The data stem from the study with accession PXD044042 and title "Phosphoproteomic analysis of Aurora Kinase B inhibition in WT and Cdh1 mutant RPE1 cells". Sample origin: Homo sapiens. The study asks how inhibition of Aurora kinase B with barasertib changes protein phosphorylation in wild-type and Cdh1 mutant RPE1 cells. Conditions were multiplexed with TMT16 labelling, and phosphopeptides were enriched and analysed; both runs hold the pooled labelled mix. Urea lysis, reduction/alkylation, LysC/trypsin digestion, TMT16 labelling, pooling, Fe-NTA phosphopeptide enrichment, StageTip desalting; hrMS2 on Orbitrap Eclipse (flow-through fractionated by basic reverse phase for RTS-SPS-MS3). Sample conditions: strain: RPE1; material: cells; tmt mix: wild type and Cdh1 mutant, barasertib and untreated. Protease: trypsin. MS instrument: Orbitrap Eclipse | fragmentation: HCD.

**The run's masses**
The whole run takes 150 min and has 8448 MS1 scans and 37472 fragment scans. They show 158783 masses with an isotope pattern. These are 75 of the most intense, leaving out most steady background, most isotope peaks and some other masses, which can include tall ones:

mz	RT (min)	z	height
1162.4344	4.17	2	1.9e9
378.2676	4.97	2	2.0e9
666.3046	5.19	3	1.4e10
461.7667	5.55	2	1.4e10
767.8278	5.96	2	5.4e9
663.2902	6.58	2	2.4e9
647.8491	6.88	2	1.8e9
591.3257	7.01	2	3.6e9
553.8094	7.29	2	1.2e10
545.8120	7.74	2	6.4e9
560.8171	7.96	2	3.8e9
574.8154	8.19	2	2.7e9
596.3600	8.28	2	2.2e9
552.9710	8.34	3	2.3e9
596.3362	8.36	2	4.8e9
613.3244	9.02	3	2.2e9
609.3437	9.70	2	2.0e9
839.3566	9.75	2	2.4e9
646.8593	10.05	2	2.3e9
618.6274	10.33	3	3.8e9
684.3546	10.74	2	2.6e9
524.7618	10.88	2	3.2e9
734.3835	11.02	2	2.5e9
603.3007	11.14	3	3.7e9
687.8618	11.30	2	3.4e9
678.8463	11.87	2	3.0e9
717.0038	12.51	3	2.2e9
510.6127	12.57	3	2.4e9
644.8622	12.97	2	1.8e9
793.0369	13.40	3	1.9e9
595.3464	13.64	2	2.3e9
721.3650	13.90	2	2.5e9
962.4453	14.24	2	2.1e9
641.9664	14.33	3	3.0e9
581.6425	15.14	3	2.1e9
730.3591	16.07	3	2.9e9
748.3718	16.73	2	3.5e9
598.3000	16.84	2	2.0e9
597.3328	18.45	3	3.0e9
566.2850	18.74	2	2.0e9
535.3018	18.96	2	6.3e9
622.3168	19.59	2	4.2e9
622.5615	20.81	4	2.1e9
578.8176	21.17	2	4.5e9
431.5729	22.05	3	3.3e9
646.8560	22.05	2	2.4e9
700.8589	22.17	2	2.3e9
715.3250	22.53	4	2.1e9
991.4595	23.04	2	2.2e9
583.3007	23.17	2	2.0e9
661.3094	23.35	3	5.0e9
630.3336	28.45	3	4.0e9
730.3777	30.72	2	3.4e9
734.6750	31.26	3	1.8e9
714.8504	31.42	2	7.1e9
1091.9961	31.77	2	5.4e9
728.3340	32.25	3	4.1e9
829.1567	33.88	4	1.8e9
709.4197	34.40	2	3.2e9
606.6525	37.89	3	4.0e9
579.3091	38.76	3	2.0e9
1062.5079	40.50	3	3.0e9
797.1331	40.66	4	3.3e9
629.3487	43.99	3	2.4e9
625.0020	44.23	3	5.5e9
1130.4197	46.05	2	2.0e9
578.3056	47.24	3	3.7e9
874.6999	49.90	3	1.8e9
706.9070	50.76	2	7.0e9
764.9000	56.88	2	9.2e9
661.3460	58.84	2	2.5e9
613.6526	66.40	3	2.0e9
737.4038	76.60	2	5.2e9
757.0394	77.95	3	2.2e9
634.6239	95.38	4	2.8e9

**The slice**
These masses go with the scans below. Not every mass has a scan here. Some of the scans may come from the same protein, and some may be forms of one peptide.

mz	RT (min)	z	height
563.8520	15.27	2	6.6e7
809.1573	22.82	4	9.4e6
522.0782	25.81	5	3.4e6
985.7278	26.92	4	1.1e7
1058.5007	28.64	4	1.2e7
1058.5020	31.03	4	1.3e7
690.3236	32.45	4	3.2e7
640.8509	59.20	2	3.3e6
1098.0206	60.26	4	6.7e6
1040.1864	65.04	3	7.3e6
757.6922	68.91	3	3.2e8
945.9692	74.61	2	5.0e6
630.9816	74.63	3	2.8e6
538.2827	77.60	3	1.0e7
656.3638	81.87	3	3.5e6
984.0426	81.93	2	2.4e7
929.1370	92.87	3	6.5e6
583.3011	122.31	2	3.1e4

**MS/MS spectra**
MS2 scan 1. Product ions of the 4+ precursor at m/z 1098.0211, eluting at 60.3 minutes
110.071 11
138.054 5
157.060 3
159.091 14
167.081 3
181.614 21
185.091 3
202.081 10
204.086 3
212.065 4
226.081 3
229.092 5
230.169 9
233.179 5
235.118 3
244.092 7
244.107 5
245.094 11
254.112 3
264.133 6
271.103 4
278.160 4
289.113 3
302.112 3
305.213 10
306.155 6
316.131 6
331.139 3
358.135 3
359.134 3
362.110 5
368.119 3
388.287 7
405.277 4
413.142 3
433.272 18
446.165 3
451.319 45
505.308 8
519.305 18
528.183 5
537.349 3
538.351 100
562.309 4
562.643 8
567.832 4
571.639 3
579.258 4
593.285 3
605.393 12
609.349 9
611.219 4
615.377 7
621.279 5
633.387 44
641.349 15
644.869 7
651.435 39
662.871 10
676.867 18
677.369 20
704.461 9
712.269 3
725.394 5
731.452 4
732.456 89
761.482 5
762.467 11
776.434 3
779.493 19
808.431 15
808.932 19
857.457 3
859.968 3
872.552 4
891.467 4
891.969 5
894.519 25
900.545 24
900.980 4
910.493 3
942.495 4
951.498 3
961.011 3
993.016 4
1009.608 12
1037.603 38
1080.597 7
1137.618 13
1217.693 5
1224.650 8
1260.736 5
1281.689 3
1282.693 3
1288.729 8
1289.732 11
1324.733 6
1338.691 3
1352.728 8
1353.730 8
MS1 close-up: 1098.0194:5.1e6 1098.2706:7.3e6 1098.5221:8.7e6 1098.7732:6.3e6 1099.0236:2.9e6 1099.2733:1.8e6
Top candidate: (tmtpro)-QSLVPAHPM(ox)APPS(ph)PSTTSSNNNSSSSSNSGWDQLSK(tmtpro)
Est. probability: 0.80
Other contenders: none close
From: RNA-binding motif, single-stranded-interacting protein 1 (RBMS1, P29558), if the peptide is right
Fragment matches: y2 = 538.35 | b4 = 732.46 | y1 = 451.32 | b3 = 633.39 | y3 = 651.44 | b7 = 1037.60 | y5 = 894.52 | b6 = 900.55 | b10^2+ iso1 = 677.37 | b13-H3PO4^2+ iso1 = 808.93 | y4 = 779.49 | b10^2+ = 676.87 | b1 = 433.27 | b7^2+ = 519.31 | b13-H3PO4^2+ = 808.43 | b9^2+ = 641.35 | Imm-W = 159.09 | y7 = 1137.62 | a3 = 605.39 | a7 = 1009.61 | b10-CH4SO iso1 = 1289.73 | Imm-H = 110.07 | y4-NH3 = 762.47 | int(PM(ox)) = 245.09 | int(SN) = 202.08 | tag ion = 305.21 | a4 = 704.46 | y8 = 1224.65 | b10 iso1 = 1353.73 | b10-CH4SO = 1288.73 | b10 = 1352.73 | y6 = 1080.60 | int(DQ) = 244.09 | b3-H2O = 615.38 | int(PAH) = 306.16 | int(PM(ox)A) = 316.13 | a10 = 1324.73 | int(PPS(ph)) = 362.11 | int(NN) = 229.09 | b11^2+ = 725.39 | int(GW) = 244.11 | y4-H2O = 761.48 | b9-CH4SO = 1217.69 | int(PAHPM(ox)A) = 621.28 | int(SSN-H2O) = 271.10 | a1 = 405.28 | b8^2+ = 567.83 | a6 = 872.55 | int(SSN) = 289.11 | int(GWD) = 359.13 | int(PS-H2O) = 167.08 | y9 = 1338.69 | int(WD) = 302.11 | int(SGWD) = 446.17 | b9 iso1 = 1282.69 | int(PS) = 185.09 | b9 = 1281.69 | int(SGW) = 331.14 | int(HP) = 235.12

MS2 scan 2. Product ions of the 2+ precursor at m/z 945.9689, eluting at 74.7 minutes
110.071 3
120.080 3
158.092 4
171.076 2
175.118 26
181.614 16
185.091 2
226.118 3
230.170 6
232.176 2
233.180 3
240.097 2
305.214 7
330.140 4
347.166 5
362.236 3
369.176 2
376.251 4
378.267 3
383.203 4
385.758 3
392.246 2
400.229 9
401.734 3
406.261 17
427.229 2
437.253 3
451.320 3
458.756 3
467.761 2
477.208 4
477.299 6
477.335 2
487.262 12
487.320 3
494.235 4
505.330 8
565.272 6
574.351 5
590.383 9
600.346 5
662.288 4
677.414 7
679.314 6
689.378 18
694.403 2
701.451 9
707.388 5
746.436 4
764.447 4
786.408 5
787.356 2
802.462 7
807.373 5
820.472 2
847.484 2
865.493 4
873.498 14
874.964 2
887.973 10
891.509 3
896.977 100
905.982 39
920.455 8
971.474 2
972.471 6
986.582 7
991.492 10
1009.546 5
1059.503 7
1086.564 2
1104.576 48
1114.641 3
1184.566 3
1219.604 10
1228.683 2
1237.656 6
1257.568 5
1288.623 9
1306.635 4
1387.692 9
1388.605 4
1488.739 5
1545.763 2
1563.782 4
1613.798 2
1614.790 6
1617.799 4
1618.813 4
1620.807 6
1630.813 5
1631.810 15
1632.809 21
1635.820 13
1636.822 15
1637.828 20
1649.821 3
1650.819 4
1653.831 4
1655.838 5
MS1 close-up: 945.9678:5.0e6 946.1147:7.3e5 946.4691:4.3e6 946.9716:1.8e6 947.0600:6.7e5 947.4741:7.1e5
Top candidate: (tmtpro)-TVS(ph)DLALQNAFGDR
Est. probability: 0.99
Other contenders: none close
From: Prickle-like protein 2 (PRICKLE2, Q7Z3G6)
Fragment matches: parent-H3PO4^2+ = 896.98 | y10 = 1104.58 | y1 = 175.12 | b4-H3PO4 = 689.38 | b1 = 406.26 | b6-H3PO4 = 873.50 | y9 = 991.49 | y11 = 1219.60 | y13-H3PO4 = 1387.69 | y12-H3PO4 = 1288.62 | b2 = 505.33 | y8 = 920.46 | tag ion = 305.21 | b7-H3PO4 = 986.58 | b5-H3PO4 = 802.46 | y6 = 679.31 | y5 = 565.27 | y3 = 347.17 | y7 = 807.37 | b3-H3PO4 = 574.35 | y6-NH3 = 662.29 | y4 = 494.24 | y4-NH3 = 477.21 | y1-NH3 = 158.09 | y3-NH3 = 330.14 | Imm-F = 120.08 | a1 = 378.27 | b8-H3PO4 = 1114.64 | b2-H2O = 487.32 | b6 = 971.47 | b9-H3PO4 = 1228.68 | b4 = 787.36 | a2 = 477.34 | int(ALQN) = 427.23 | y10-H2O = 1086.56

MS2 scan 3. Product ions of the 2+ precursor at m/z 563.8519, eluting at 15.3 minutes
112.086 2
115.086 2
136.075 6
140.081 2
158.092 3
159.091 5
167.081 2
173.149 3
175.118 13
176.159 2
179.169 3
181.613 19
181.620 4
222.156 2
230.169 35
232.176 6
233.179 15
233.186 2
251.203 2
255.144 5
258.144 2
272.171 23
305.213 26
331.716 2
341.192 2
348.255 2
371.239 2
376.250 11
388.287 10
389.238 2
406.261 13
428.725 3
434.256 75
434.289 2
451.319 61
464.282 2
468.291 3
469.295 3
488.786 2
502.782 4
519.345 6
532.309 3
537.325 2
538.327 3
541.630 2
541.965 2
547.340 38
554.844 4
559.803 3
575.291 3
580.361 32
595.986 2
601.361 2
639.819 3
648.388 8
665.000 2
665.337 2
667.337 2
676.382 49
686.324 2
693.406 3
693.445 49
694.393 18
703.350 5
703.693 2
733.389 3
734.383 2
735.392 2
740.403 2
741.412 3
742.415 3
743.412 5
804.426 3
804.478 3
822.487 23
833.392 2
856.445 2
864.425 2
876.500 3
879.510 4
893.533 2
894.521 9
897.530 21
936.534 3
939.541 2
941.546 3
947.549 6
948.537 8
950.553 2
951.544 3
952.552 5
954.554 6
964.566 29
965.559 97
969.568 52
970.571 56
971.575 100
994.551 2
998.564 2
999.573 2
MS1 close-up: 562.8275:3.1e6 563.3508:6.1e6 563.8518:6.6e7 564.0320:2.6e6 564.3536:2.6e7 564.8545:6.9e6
Top candidate: (tmtpro)-TPRPVPR
Est. probability: 0.65
Other contenders: none close
From: Dystroglycan 1 (DAG1, Q14118), if the peptide is right
Fragment matches: tag ion = 305.21 | y2 = 272.17 | y1 = 175.12 | b1 = 406.26 | y2-NH3 = 255.14 | parent-H2O^2+ = 554.84 | y4 = 468.29 | y1-NH3 = 158.09 | Imm-R-NH3 = 112.09 | y3 = 371.24

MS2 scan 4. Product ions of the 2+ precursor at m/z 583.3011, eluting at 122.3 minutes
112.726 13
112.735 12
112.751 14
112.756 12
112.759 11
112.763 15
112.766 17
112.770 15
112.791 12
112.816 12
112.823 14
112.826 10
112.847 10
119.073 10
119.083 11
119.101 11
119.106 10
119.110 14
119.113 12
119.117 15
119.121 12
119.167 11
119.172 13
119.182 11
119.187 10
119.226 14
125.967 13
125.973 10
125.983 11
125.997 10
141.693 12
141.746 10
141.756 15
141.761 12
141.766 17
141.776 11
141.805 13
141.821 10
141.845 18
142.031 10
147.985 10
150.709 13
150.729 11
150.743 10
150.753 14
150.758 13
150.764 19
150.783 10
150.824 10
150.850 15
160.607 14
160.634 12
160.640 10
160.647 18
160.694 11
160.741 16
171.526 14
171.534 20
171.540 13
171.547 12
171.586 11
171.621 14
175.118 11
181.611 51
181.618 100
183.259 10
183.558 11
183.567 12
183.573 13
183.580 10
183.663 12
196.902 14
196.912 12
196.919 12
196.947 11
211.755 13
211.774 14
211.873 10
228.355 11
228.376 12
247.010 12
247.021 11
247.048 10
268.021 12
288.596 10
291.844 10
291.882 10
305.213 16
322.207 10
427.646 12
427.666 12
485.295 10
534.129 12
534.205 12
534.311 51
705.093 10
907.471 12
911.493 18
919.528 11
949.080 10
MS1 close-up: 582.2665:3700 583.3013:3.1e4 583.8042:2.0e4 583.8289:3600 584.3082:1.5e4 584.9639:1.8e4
Top candidate: no peptide assigned

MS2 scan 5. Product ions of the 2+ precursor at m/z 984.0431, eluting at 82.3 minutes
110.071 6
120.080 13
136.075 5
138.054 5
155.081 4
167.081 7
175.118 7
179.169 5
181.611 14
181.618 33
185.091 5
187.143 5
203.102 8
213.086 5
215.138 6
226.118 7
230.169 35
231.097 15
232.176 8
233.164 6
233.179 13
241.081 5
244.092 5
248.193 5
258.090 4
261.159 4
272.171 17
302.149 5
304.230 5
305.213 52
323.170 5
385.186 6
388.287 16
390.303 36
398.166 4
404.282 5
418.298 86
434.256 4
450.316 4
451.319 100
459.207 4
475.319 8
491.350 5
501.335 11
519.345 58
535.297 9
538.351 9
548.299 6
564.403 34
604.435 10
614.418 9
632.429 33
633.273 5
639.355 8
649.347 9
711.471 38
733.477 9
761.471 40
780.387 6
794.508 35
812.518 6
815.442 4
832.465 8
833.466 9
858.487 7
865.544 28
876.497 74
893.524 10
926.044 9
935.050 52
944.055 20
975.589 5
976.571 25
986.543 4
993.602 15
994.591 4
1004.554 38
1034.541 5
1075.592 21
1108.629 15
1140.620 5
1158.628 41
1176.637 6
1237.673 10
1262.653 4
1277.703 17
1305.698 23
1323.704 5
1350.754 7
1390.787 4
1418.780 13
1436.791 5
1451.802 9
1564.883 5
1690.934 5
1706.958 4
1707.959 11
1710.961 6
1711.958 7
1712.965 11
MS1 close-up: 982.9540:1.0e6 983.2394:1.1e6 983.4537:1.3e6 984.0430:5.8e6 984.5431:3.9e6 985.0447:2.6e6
Top candidate: (tmtpro)-LTLEDQAT(ph)FIK(tmtpro)
Est. probability: 0.99
Other contenders: none close
From: Dystroglycan 1 (DAG1, Q14118)
Fragment matches: y1 = 451.32 | b1 = 418.30 | b5 = 876.50 | b2 = 519.35 | tag ion = 305.21 | parent-H3PO4^2+ = 935.05 | b8-H3PO4 = 1158.63 | b4 = 761.47 | y3 = 711.47 | b6 = 1004.55 | a1 = 390.30 | y4-H3PO4 = 794.51 | y2 = 564.40 | b3 = 632.43 | y5-H3PO4 = 865.54 | b9-H3PO4 = 1305.70 | b7 = 1075.59 | y6-H3PO4 = 993.60 | y7-H3PO4 = 1108.63 | Imm-F = 120.08 | b10-H3PO4 = 1418.78 | b2-H2O = 501.34 | a3 = 604.44 | y8-H3PO4 = 1237.67 | a4 = 733.48 | y10-H3PO4 = 1451.80 | b3-H2O = 614.42 | y9-H3PO4 = 1350.75 | b5-H2O = 858.49 | int(FI-CO) = 233.16 | int(TL) = 215.14 | a2 = 491.35 | int(TL-CO) = 187.14 | int(DQ) = 244.09 | b6-H2O = 986.54 | int(TLED) = 459.21 | int(FI) = 261.16

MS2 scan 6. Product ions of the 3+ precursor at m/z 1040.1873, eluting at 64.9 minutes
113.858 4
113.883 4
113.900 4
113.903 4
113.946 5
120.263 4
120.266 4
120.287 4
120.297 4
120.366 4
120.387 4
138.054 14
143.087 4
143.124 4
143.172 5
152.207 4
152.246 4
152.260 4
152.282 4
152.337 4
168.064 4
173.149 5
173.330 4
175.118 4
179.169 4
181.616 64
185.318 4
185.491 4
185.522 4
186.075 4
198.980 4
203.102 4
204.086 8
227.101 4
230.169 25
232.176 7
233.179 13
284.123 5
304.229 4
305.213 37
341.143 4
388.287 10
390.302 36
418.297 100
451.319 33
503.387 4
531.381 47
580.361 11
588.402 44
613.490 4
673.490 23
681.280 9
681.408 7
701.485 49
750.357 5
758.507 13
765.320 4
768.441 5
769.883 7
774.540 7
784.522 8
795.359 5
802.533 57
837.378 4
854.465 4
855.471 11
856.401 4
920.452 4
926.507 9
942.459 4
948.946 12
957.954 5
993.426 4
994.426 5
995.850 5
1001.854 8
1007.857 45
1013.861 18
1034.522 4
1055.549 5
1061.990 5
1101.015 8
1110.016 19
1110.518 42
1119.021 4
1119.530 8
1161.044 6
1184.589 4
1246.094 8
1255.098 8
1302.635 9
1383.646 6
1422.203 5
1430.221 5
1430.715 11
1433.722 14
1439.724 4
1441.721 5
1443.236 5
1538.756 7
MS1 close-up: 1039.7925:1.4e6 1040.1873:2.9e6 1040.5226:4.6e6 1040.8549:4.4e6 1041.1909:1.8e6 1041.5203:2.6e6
Top candidate: (tmtpro)-LLGLTPPEGGAGDRS(ph)EEEASSTEK(tmtpro)
Est. probability: 0.99
Other contenders: none close
From: Nucleolar protein 12 (NOL12, Q9UGY1)
Fragment matches: b1 = 418.30 | b5 = 802.53 | b4 = 701.49 | b2 = 531.38 | b3 = 588.40 | y19-H3PO4^2+ iso1 = 1110.52 | tag ion = 305.21 | a1 = 390.30 | y1 = 451.32 | a4 = 673.49 | y19-H3PO4^2+ = 1110.02 | y2 = 580.36 | y5 = 855.47 | y6 = 926.51 | b5-H2O = 784.52 | y11-H3PO4^2+ = 769.88 | y11-H3PO4 = 1538.76 | y3 = 681.41 | a5 = 774.54 | y4 = 768.44 | int(PEG) = 284.12 | y7 = 1055.55 | int(PEGG) = 341.14 | b15-H3PO4^2+ = 854.47 | int(PE) = 227.10 | a2 = 503.39 | y8 = 1184.59

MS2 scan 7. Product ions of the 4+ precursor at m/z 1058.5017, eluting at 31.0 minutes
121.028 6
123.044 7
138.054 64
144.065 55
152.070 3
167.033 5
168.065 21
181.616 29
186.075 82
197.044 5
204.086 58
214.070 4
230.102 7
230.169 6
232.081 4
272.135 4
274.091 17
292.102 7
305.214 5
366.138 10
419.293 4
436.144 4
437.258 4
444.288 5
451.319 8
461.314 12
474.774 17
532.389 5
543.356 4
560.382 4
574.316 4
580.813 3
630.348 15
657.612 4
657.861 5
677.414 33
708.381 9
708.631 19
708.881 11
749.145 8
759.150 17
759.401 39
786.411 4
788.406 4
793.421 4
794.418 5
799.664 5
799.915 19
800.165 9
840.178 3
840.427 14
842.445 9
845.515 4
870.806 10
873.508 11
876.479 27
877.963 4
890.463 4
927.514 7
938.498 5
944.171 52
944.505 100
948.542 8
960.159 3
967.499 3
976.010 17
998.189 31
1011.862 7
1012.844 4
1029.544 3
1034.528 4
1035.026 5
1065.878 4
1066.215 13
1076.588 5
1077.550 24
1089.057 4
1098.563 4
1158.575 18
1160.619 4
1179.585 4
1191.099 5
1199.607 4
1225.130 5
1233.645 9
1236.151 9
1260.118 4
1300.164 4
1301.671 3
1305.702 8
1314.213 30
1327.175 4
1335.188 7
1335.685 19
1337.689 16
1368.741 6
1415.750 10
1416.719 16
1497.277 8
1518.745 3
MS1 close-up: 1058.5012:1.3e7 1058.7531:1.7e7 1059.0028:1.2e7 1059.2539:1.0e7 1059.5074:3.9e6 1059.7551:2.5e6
Top candidate: (tmtpro)-RVPSEAPPTEVPDRDPEK(tmtpro) plus O-linked sugar of composition HexNAc2Hex2NeuAc3 (+1603.551 Da), site not determined
Est. probability: 0.90
Other contenders: none close
From: Dystroglycan 1 (DAG1, Q14118)
Fragment matches: Y1^3+ iso1 = 944.51 | HexNAc-H2O oxonium = 186.08 | HexNAc fragment oxonium = 138.05 | HexNAc oxonium = 204.09 | HexNAc fragment oxonium = 144.07 | Y1^3+ = 944.17 | y3 = 677.41 | Y0^2+ = 1314.21 | Y0^3+ = 876.48 | HexNAc-2H2O oxonium = 168.07 | Y1^4+ iso1 = 708.63 | b15^2+ = 976.01 | NeuAc-H2O oxonium = 274.09 | y5^2+ = 474.77 | y8^2+ = 630.35 | b1 = 461.31 | Y1^4+ iso2 = 708.88 | b5 = 873.51 | Y1^2+ = 1415.75 | HexHexNAc oxonium = 366.14 | y12^2+ = 842.45 | Y1^4+ = 708.38 | y1 = 451.32 | y5 = 948.54 | b6-NH3 = 927.51 | NeuAc oxonium = 292.10 | b10 = 1368.74 | y16^2+ iso1 = 1035.03 | a2 = 532.39 | tag ion = 305.21 | Y0^4+ iso1 = 657.86 | Y0^4+ = 657.61 | b2-NH3 = 543.36 | int(DR) = 272.14 | y13^2+ = 877.96 | y7 = 1160.62 | b17^2+ = 1089.06 | a5 = 845.52 | b2 = 560.38 | y16^2+ = 1034.53 | b5^2+ = 437.26 | b15-NH3^2+ = 967.50 | y7^2+ = 580.81

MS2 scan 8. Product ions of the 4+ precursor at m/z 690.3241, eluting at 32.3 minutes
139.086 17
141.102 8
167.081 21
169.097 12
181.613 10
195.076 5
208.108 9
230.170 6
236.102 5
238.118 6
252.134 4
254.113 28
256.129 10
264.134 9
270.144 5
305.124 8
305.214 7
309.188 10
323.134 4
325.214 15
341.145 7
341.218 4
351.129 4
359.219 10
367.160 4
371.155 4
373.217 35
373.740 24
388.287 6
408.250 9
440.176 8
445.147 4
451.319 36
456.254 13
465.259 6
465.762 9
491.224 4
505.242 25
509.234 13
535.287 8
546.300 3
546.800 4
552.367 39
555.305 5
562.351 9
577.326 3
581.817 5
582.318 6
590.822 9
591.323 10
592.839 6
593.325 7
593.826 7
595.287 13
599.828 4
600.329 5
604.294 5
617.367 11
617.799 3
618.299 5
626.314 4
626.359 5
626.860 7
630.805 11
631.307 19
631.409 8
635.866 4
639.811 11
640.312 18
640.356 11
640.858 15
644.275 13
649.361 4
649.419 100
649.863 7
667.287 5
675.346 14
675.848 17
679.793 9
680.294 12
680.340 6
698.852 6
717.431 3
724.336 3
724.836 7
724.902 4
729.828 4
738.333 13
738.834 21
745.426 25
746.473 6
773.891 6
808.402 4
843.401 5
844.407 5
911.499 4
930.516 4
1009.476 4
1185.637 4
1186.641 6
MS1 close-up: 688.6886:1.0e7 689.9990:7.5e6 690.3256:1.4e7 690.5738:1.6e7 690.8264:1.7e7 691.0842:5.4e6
Top candidate: unidentified

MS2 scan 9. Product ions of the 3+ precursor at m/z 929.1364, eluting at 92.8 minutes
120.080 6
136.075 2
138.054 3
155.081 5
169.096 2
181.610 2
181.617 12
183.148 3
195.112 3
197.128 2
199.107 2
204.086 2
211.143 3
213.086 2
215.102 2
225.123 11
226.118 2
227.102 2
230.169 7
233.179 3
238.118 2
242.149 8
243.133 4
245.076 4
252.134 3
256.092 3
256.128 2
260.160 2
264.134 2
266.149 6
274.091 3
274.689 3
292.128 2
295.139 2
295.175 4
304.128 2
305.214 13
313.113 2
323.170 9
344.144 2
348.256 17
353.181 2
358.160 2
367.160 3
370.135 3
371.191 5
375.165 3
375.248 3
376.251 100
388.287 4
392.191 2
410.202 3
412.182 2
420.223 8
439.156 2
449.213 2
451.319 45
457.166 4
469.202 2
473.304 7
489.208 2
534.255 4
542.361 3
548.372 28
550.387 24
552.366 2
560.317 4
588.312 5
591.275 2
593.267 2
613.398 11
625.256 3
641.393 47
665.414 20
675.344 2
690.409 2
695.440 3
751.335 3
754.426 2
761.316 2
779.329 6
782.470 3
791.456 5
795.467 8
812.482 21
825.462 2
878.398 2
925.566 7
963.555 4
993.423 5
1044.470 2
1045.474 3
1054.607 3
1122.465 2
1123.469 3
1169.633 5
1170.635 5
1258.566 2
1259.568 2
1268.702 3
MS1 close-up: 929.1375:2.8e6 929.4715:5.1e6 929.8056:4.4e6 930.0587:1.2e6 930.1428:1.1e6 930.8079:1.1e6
Top candidate: (tmtpro)-APPAPGPAS(ph)GGSGEVDELFDVK(tmtpro)
Est. probability: 0.60
Other contenders: (tmtpro)-APPAPGPASGGS(ph)GEVDELFDVK(tmtpro) (prob. 0.35)
From: Coatomer subunit epsilon (COPE, O14579)
Fragment matches for the leading candidate: b1 = 376.25 | b4 = 641.39 | y1 = 451.32 | y2 = 550.39 | y4 = 812.48 | y3 = 665.41 | a1 = 348.26 | tag ion = 305.21 | a4 = 613.40 | int(EL-H2O) = 225.12 | int(PAPG) = 323.17 | b6 = 795.47 | int(PPAPG) = 420.22 | y5 = 925.57 | b2 = 473.30 | int(PPA) = 266.15 | Imm-F = 120.08 | y7 iso1 = 1170.64 | y7 = 1169.63 | int(PG) = 155.08 | int(EL) = 243.13 | int(DE) = 245.08 | b8 = 963.56 | y6 = 1054.61 | int(PP) = 195.11 | y8 = 1268.70 | a3 = 542.36 | int(PGP) = 252.13 | int(DEL) = 358.16 | int(APG) = 226.12 | int(PA) = 169.10 | int(VD) = 215.10 | int(EVD) = 344.14

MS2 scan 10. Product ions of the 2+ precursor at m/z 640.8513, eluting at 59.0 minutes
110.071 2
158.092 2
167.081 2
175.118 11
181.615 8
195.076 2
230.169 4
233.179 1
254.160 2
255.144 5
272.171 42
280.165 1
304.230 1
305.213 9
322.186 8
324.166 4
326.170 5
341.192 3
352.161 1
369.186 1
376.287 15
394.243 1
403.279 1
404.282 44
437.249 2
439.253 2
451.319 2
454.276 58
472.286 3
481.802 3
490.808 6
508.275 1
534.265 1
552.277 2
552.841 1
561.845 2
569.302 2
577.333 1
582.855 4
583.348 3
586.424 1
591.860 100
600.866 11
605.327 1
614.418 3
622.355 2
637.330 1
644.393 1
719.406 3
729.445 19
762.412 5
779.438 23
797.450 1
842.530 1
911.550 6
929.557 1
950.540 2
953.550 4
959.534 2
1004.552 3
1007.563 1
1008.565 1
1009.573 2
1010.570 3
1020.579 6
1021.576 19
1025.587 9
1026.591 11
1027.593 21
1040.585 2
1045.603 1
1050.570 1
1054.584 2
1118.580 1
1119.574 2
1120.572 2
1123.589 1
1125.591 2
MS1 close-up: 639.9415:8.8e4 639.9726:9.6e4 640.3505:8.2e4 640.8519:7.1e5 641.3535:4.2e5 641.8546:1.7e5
Top candidate: (tmtpro)-VPLDLS(ph)PR
Est. probability: 0.99
Other contenders: none close
From: E3 ubiquitin-protein ligase AMFR (AMFR, Q9UKV5)
Fragment matches: parent-H3PO4^2+ = 591.86 | y4-H3PO4 = 454.28 | b1 = 404.28 | y2 = 272.17 | y7-H3PO4 = 779.44 | b4 = 729.45 | a1 = 376.29 | y1 = 175.12 | tag ion = 305.21 | b6-H3PO4 = 911.55 | int(PLD) = 326.17 | y2-NH3 = 255.14 | b3 = 614.42 | y3-H3PO4 = 341.19 | y1-NH3 = 158.09 | y5-H3PO4 = 569.30 | y2-H2O = 254.16 | int(PLDL) = 439.25 | a3 = 586.42 | b5 = 842.53

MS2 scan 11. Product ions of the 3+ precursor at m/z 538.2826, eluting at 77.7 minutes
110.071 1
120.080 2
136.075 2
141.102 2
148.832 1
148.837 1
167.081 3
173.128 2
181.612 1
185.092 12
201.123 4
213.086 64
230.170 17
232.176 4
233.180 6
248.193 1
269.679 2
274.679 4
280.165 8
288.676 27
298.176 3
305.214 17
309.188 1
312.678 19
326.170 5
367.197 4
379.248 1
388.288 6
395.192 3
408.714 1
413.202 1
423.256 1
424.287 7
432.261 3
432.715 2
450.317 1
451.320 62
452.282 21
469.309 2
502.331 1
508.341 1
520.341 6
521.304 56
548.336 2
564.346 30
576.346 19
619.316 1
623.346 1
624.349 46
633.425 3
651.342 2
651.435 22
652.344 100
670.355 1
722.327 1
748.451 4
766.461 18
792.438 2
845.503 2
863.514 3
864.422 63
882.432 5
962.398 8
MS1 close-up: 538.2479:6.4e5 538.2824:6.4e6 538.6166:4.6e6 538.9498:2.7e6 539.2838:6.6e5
Top candidate: (tmtpro)-FS(ph)MPDLSK(tmtpro)
Est. probability: 0.99
Other contenders: none close
From: Prickle-like protein 2 (PRICKLE2, Q7Z3G6)
Fragment matches: b3-H3PO4 = 652.34 | int(PD) = 213.09 | b5-H3PO4 = 864.42 | y1 = 451.32 | b2-H3PO4 = 521.30 | y3 = 651.44 | b1 = 452.28 | y4 = 766.46 | tag ion = 305.21 | int(PD-CO) = 185.09 | b5 = 962.40 | a1 = 424.29 | y2-H2O = 520.34 | int(PDL) = 326.17 | int(LS) = 201.12 | y4-H2O = 748.45 | y5 = 863.51 | y5^2+ = 432.26 | y3-H2O = 633.43 | y5-H2O = 845.50 | Imm-F = 120.08 | int(LS-CO) = 173.13 | y2^2+ = 269.68 | int(PDLS) = 413.20 | a3 = 722.33 | y5-H2O^2+ = 423.26

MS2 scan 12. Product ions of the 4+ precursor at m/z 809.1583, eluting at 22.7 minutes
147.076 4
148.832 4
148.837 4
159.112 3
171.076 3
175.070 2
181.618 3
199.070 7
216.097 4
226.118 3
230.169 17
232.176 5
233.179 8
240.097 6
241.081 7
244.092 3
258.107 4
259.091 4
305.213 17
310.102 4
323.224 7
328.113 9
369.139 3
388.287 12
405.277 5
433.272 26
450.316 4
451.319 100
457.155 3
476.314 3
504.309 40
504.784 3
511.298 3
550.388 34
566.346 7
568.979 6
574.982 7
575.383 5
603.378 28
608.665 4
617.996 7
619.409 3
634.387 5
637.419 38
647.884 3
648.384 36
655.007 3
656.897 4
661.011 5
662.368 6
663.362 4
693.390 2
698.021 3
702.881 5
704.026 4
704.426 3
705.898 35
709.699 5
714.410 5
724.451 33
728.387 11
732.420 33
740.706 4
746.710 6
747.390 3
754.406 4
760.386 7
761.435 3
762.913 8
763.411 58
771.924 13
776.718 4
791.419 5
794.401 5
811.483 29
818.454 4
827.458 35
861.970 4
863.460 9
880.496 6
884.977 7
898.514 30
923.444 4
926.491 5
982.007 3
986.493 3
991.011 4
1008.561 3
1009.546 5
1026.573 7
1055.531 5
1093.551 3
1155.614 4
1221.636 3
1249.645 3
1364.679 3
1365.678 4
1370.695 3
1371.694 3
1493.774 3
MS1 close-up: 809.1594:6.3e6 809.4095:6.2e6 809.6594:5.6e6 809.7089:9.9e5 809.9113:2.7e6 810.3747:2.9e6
Top candidate: no peptide assigned

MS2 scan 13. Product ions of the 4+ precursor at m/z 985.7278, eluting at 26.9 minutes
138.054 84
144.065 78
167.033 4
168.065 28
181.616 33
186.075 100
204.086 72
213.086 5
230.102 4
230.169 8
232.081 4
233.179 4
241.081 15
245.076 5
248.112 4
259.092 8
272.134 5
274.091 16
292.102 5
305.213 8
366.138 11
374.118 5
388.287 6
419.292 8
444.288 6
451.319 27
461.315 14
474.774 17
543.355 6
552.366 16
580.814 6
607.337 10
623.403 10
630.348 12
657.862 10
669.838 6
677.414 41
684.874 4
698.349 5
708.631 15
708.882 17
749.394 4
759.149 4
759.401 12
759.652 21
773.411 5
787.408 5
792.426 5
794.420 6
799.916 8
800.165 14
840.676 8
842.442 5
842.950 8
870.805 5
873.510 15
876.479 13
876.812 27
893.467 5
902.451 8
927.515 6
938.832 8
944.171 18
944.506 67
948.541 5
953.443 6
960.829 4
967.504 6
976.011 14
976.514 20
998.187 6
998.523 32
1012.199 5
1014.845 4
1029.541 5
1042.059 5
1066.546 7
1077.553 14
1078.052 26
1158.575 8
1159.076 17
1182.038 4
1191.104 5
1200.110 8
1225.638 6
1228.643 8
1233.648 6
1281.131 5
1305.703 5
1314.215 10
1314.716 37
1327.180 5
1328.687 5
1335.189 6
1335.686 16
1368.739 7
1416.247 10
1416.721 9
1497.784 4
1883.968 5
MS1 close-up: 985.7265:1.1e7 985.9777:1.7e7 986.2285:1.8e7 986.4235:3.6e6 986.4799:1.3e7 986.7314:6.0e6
Top candidate: (tmtpro)-RVPSEAPPTEVPDRDPEK(tmtpro) with O-linked sugar of composition HexNAc2Hex2NeuAc2 (+1312.455 Da) (unlocalised)
Est. probability: 0.90
Other contenders: none close
From: Dystroglycan 1 (DAG1, Q14118)
Fragment matches: HexNAc-H2O oxonium = 186.08 | HexNAc fragment oxonium = 138.05 | HexNAc fragment oxonium = 144.07 | HexNAc oxonium = 204.09 | y3 = 677.41 | HexNAc-2H2O oxonium = 168.07 | Y0^3+ iso1 = 876.81 | y1 = 451.32 | b15^2+ iso1 = 976.51 | Y1^3+ = 944.17 | y5^2+ = 474.77 | NeuAc-H2O oxonium = 274.09 | b5 = 873.51 | b15^2+ = 976.01 | b1 = 461.32 | Y0^3+ = 876.48 | y8^2+ = 630.35 | HexHexNAc oxonium = 366.14 | Y0^2+ = 1314.22 | y12^2+ iso1 = 842.95 | tag ion = 305.21 | b10 = 1368.74 | b6-NH3 = 927.52 | b15-NH3^2+ = 967.50 | b2-NH3 = 543.36 | y7^2+ = 580.81 | NeuAc oxonium = 292.10 | y5 = 948.54 | y14 = 1883.97 | y12^2+ = 842.44 | int(DR) = 272.13 | int(PD) = 213.09 | b10^2+ = 684.87

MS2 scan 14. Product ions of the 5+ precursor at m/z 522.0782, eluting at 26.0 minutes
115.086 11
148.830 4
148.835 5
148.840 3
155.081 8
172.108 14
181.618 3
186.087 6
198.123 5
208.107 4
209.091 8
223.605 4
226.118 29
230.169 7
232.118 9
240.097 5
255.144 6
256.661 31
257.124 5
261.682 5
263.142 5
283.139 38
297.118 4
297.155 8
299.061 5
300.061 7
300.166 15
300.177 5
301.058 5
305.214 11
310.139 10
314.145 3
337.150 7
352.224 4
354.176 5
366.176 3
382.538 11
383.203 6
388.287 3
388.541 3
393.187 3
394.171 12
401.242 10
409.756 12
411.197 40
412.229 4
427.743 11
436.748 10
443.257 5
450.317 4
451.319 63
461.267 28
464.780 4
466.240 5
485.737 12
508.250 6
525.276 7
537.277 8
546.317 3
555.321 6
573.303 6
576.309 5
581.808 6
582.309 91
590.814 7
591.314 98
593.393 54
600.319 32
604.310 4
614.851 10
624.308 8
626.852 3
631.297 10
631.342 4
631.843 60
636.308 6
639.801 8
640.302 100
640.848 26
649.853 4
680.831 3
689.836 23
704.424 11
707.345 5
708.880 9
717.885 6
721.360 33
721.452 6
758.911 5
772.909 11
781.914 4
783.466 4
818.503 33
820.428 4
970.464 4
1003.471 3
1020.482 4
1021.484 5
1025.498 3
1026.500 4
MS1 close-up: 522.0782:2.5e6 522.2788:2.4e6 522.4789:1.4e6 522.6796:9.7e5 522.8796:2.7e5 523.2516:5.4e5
Top candidate: (tmtpro)-SS(ph)PSARPPDVPGQQPQAAK(tmtpro)
Est. probability: 0.80
Other contenders: (tmtpro)-S(ph)SPSARPPDVPGQQPQAAK(tmtpro) (prob. 0.15)
From: E3 ubiquitin-protein ligase ZFP91 (ZFP91, Q96JP5)
Fragment matches for the leading candidate: b9^2+ = 640.30 | b9-H3PO4^2+ = 591.31 | y1 = 451.32 | y3 = 593.39 | int(PGQQ) = 411.20 | int(PGQ) = 283.14 | y5 = 818.50 | int(QP) = 226.12 | b2-H3PO4 = 461.27 | b10-H3PO4^2+ = 640.85 | b10^2+ = 689.84 | b6^2+ = 485.74 | y5^2+ = 409.76 | y4-NH3 = 704.42 | tag ion = 305.21 | y5-NH3^2+ = 401.24 | b9-H2O^2+ = 631.30 | int(PPD) = 310.14 | y9^2+ = 614.85 | b6-H3PO4^2+ = 436.75 | int(PQA) = 297.16 | int(PG) = 155.08 | int(GQ) = 186.09 | int(PGQQPQ) = 636.31 | y4 = 721.45 | int(PGQQP) = 508.25 | b12-H3PO4^2+ = 717.89 | int(QP-CO) = 198.12 | int(QQP) = 354.18 | int(RPPD) = 466.24 | int(QQ) = 257.12 | y2^2+ = 261.68 | int(PSAR) = 412.23 | b13-H3PO4^2+ = 781.91 | b6 = 970.46 | b10-H2O^2+ = 680.83 | int(GQQ) = 314.15

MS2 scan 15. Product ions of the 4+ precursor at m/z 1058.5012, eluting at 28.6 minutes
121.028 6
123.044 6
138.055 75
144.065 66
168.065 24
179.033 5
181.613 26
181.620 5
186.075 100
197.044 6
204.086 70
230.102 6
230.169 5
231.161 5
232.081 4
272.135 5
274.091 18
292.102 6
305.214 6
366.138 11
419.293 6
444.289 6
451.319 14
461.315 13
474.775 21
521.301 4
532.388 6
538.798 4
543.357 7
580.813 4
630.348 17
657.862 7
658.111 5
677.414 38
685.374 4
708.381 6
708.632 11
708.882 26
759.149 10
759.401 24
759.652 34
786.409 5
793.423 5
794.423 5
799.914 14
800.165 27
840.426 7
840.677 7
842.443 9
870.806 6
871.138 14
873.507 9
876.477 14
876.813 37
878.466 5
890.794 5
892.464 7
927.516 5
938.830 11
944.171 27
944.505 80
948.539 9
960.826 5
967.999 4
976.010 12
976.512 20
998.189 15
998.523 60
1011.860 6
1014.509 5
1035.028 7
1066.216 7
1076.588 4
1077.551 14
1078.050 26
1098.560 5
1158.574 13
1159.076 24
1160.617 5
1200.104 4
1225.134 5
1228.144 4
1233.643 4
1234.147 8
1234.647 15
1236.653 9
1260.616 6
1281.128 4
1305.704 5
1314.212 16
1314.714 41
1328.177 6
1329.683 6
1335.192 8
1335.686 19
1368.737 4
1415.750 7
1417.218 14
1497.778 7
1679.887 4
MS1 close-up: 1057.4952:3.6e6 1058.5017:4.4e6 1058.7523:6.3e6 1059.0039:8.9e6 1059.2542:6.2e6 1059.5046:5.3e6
Top candidate: (tmtpro)-RVPSEAPPTEVPDRDPEK(tmtpro) plus O-linked sugar of composition HexNAc2Hex2NeuAc3 (+1603.551 Da), site not determined
Est. probability: 0.90
Other contenders: none close
From: Dystroglycan 1 (DAG1, Q14118)
Fragment matches: HexNAc-H2O oxonium = 186.08 | Y1^3+ iso1 = 944.51 | HexNAc fragment oxonium = 138.06 | HexNAc oxonium = 204.09 | HexNAc fragment oxonium = 144.07 | Y0^2+ iso1 = 1314.71 | y3 = 677.41 | Y0^3+ iso1 = 876.81 | Y1^3+ = 944.17 | Y1^4+ iso2 = 708.88 | HexNAc-2H2O oxonium = 168.07 | y5^2+ = 474.78 | b15^2+ iso1 = 976.51 | NeuAc-H2O oxonium = 274.09 | y8^2+ = 630.35 | Y0^2+ = 1314.21 | Y0^3+ = 876.48 | y1 = 451.32 | b1 = 461.32 | b15^2+ = 976.01 | Y1^4+ iso1 = 708.63 | HexHexNAc oxonium = 366.14 | y5 = 948.54 | b5 = 873.51 | y12^2+ = 842.44 | b2-NH3 = 543.36 | Y1^2+ = 1415.75 | tag ion = 305.21 | Y1^4+ = 708.38 | NeuAc oxonium = 292.10 | a2 = 532.39 | int(DR) = 272.14 | b1^2+ = 231.16 | b6-NH3 = 927.52 | y7 = 1160.62 | b10 = 1368.74 | b13 = 1679.89 | y7^2+ = 580.81 | b7^2+ = 521.30

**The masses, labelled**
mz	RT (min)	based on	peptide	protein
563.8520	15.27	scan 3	(tmtpro)-TPRPVPR (uncertain)	DAG1, if the peptide is right
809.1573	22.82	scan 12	not assigned	-
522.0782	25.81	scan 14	(tmtpro)-SS(ph)PSARPPDVPGQQPQAAK(tmtpro) (site uncertain)	ZFP91
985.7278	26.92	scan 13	(tmtpro)-RVPSEAPPTEVPDRDPEK(tmtpro) with O-linked sugar of composition HexNAc2Hex2NeuAc2 (+1312.455 Da) (unlocalised)	DAG1
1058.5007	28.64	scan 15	(tmtpro)-RVPSEAPPTEVPDRDPEK(tmtpro) with O-linked sugar of composition HexNAc2Hex2NeuAc3 (+1603.551 Da) (unlocalised)	DAG1
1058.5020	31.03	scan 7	(tmtpro)-RVPSEAPPTEVPDRDPEK(tmtpro) + O-linked sugar of composition HexNAc2Hex2NeuAc3 (+1603.551 Da) (site open)	DAG1
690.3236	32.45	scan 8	not assigned	-
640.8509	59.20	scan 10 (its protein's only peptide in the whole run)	(tmtpro)-VPLDLS(ph)PR	AMFR (rests on one peptide)
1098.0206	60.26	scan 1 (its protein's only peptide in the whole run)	(tmtpro)-QSLVPAHPM(ox)APPS(ph)PSTTSSNNNSSSSSNSGWDQLSK(tmtpro) (uncertain)	RBMS1, if the peptide is right (rests on one peptide)
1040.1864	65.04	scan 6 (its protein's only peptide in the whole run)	(tmtpro)-LLGLTPPEGGAGDRS(ph)EEEASSTEK(tmtpro)	NOL12 (rests on one peptide)
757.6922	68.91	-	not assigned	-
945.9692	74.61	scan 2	(tmtpro)-TVS(ph)DLALQNAFGDR	PRICKLE2
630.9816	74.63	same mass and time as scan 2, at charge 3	(tmtpro)-TVS(ph)DLALQNAFGDR	PRICKLE2
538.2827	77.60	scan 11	(tmtpro)-FS(ph)MPDLSK(tmtpro)	PRICKLE2
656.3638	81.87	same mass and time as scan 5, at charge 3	(tmtpro)-LTLEDQAT(ph)FIK(tmtpro)	DAG1
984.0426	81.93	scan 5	(tmtpro)-LTLEDQAT(ph)FIK(tmtpro)	DAG1
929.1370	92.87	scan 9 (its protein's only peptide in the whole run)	(tmtpro)-APPAPGPAS(ph)GGSGEVDELFDVK(tmtpro) (site uncertain)	COPE (rests on one peptide)
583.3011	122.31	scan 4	not assigned	-

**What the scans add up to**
- Scans 2 and 11: 2 peptides of Prickle-like protein 2 (PRICKLE2, Q7Z3G6). These scans cover residues 570-577 and 751-764 of its 844 residues.
- Scans 5, 7, 13 and 15: 2 peptides of Dystroglycan 1 (DAG1, Q14118). These scans cover residues 726-743 and 783-793 of its 895 residues. Scan 3 may belong here too.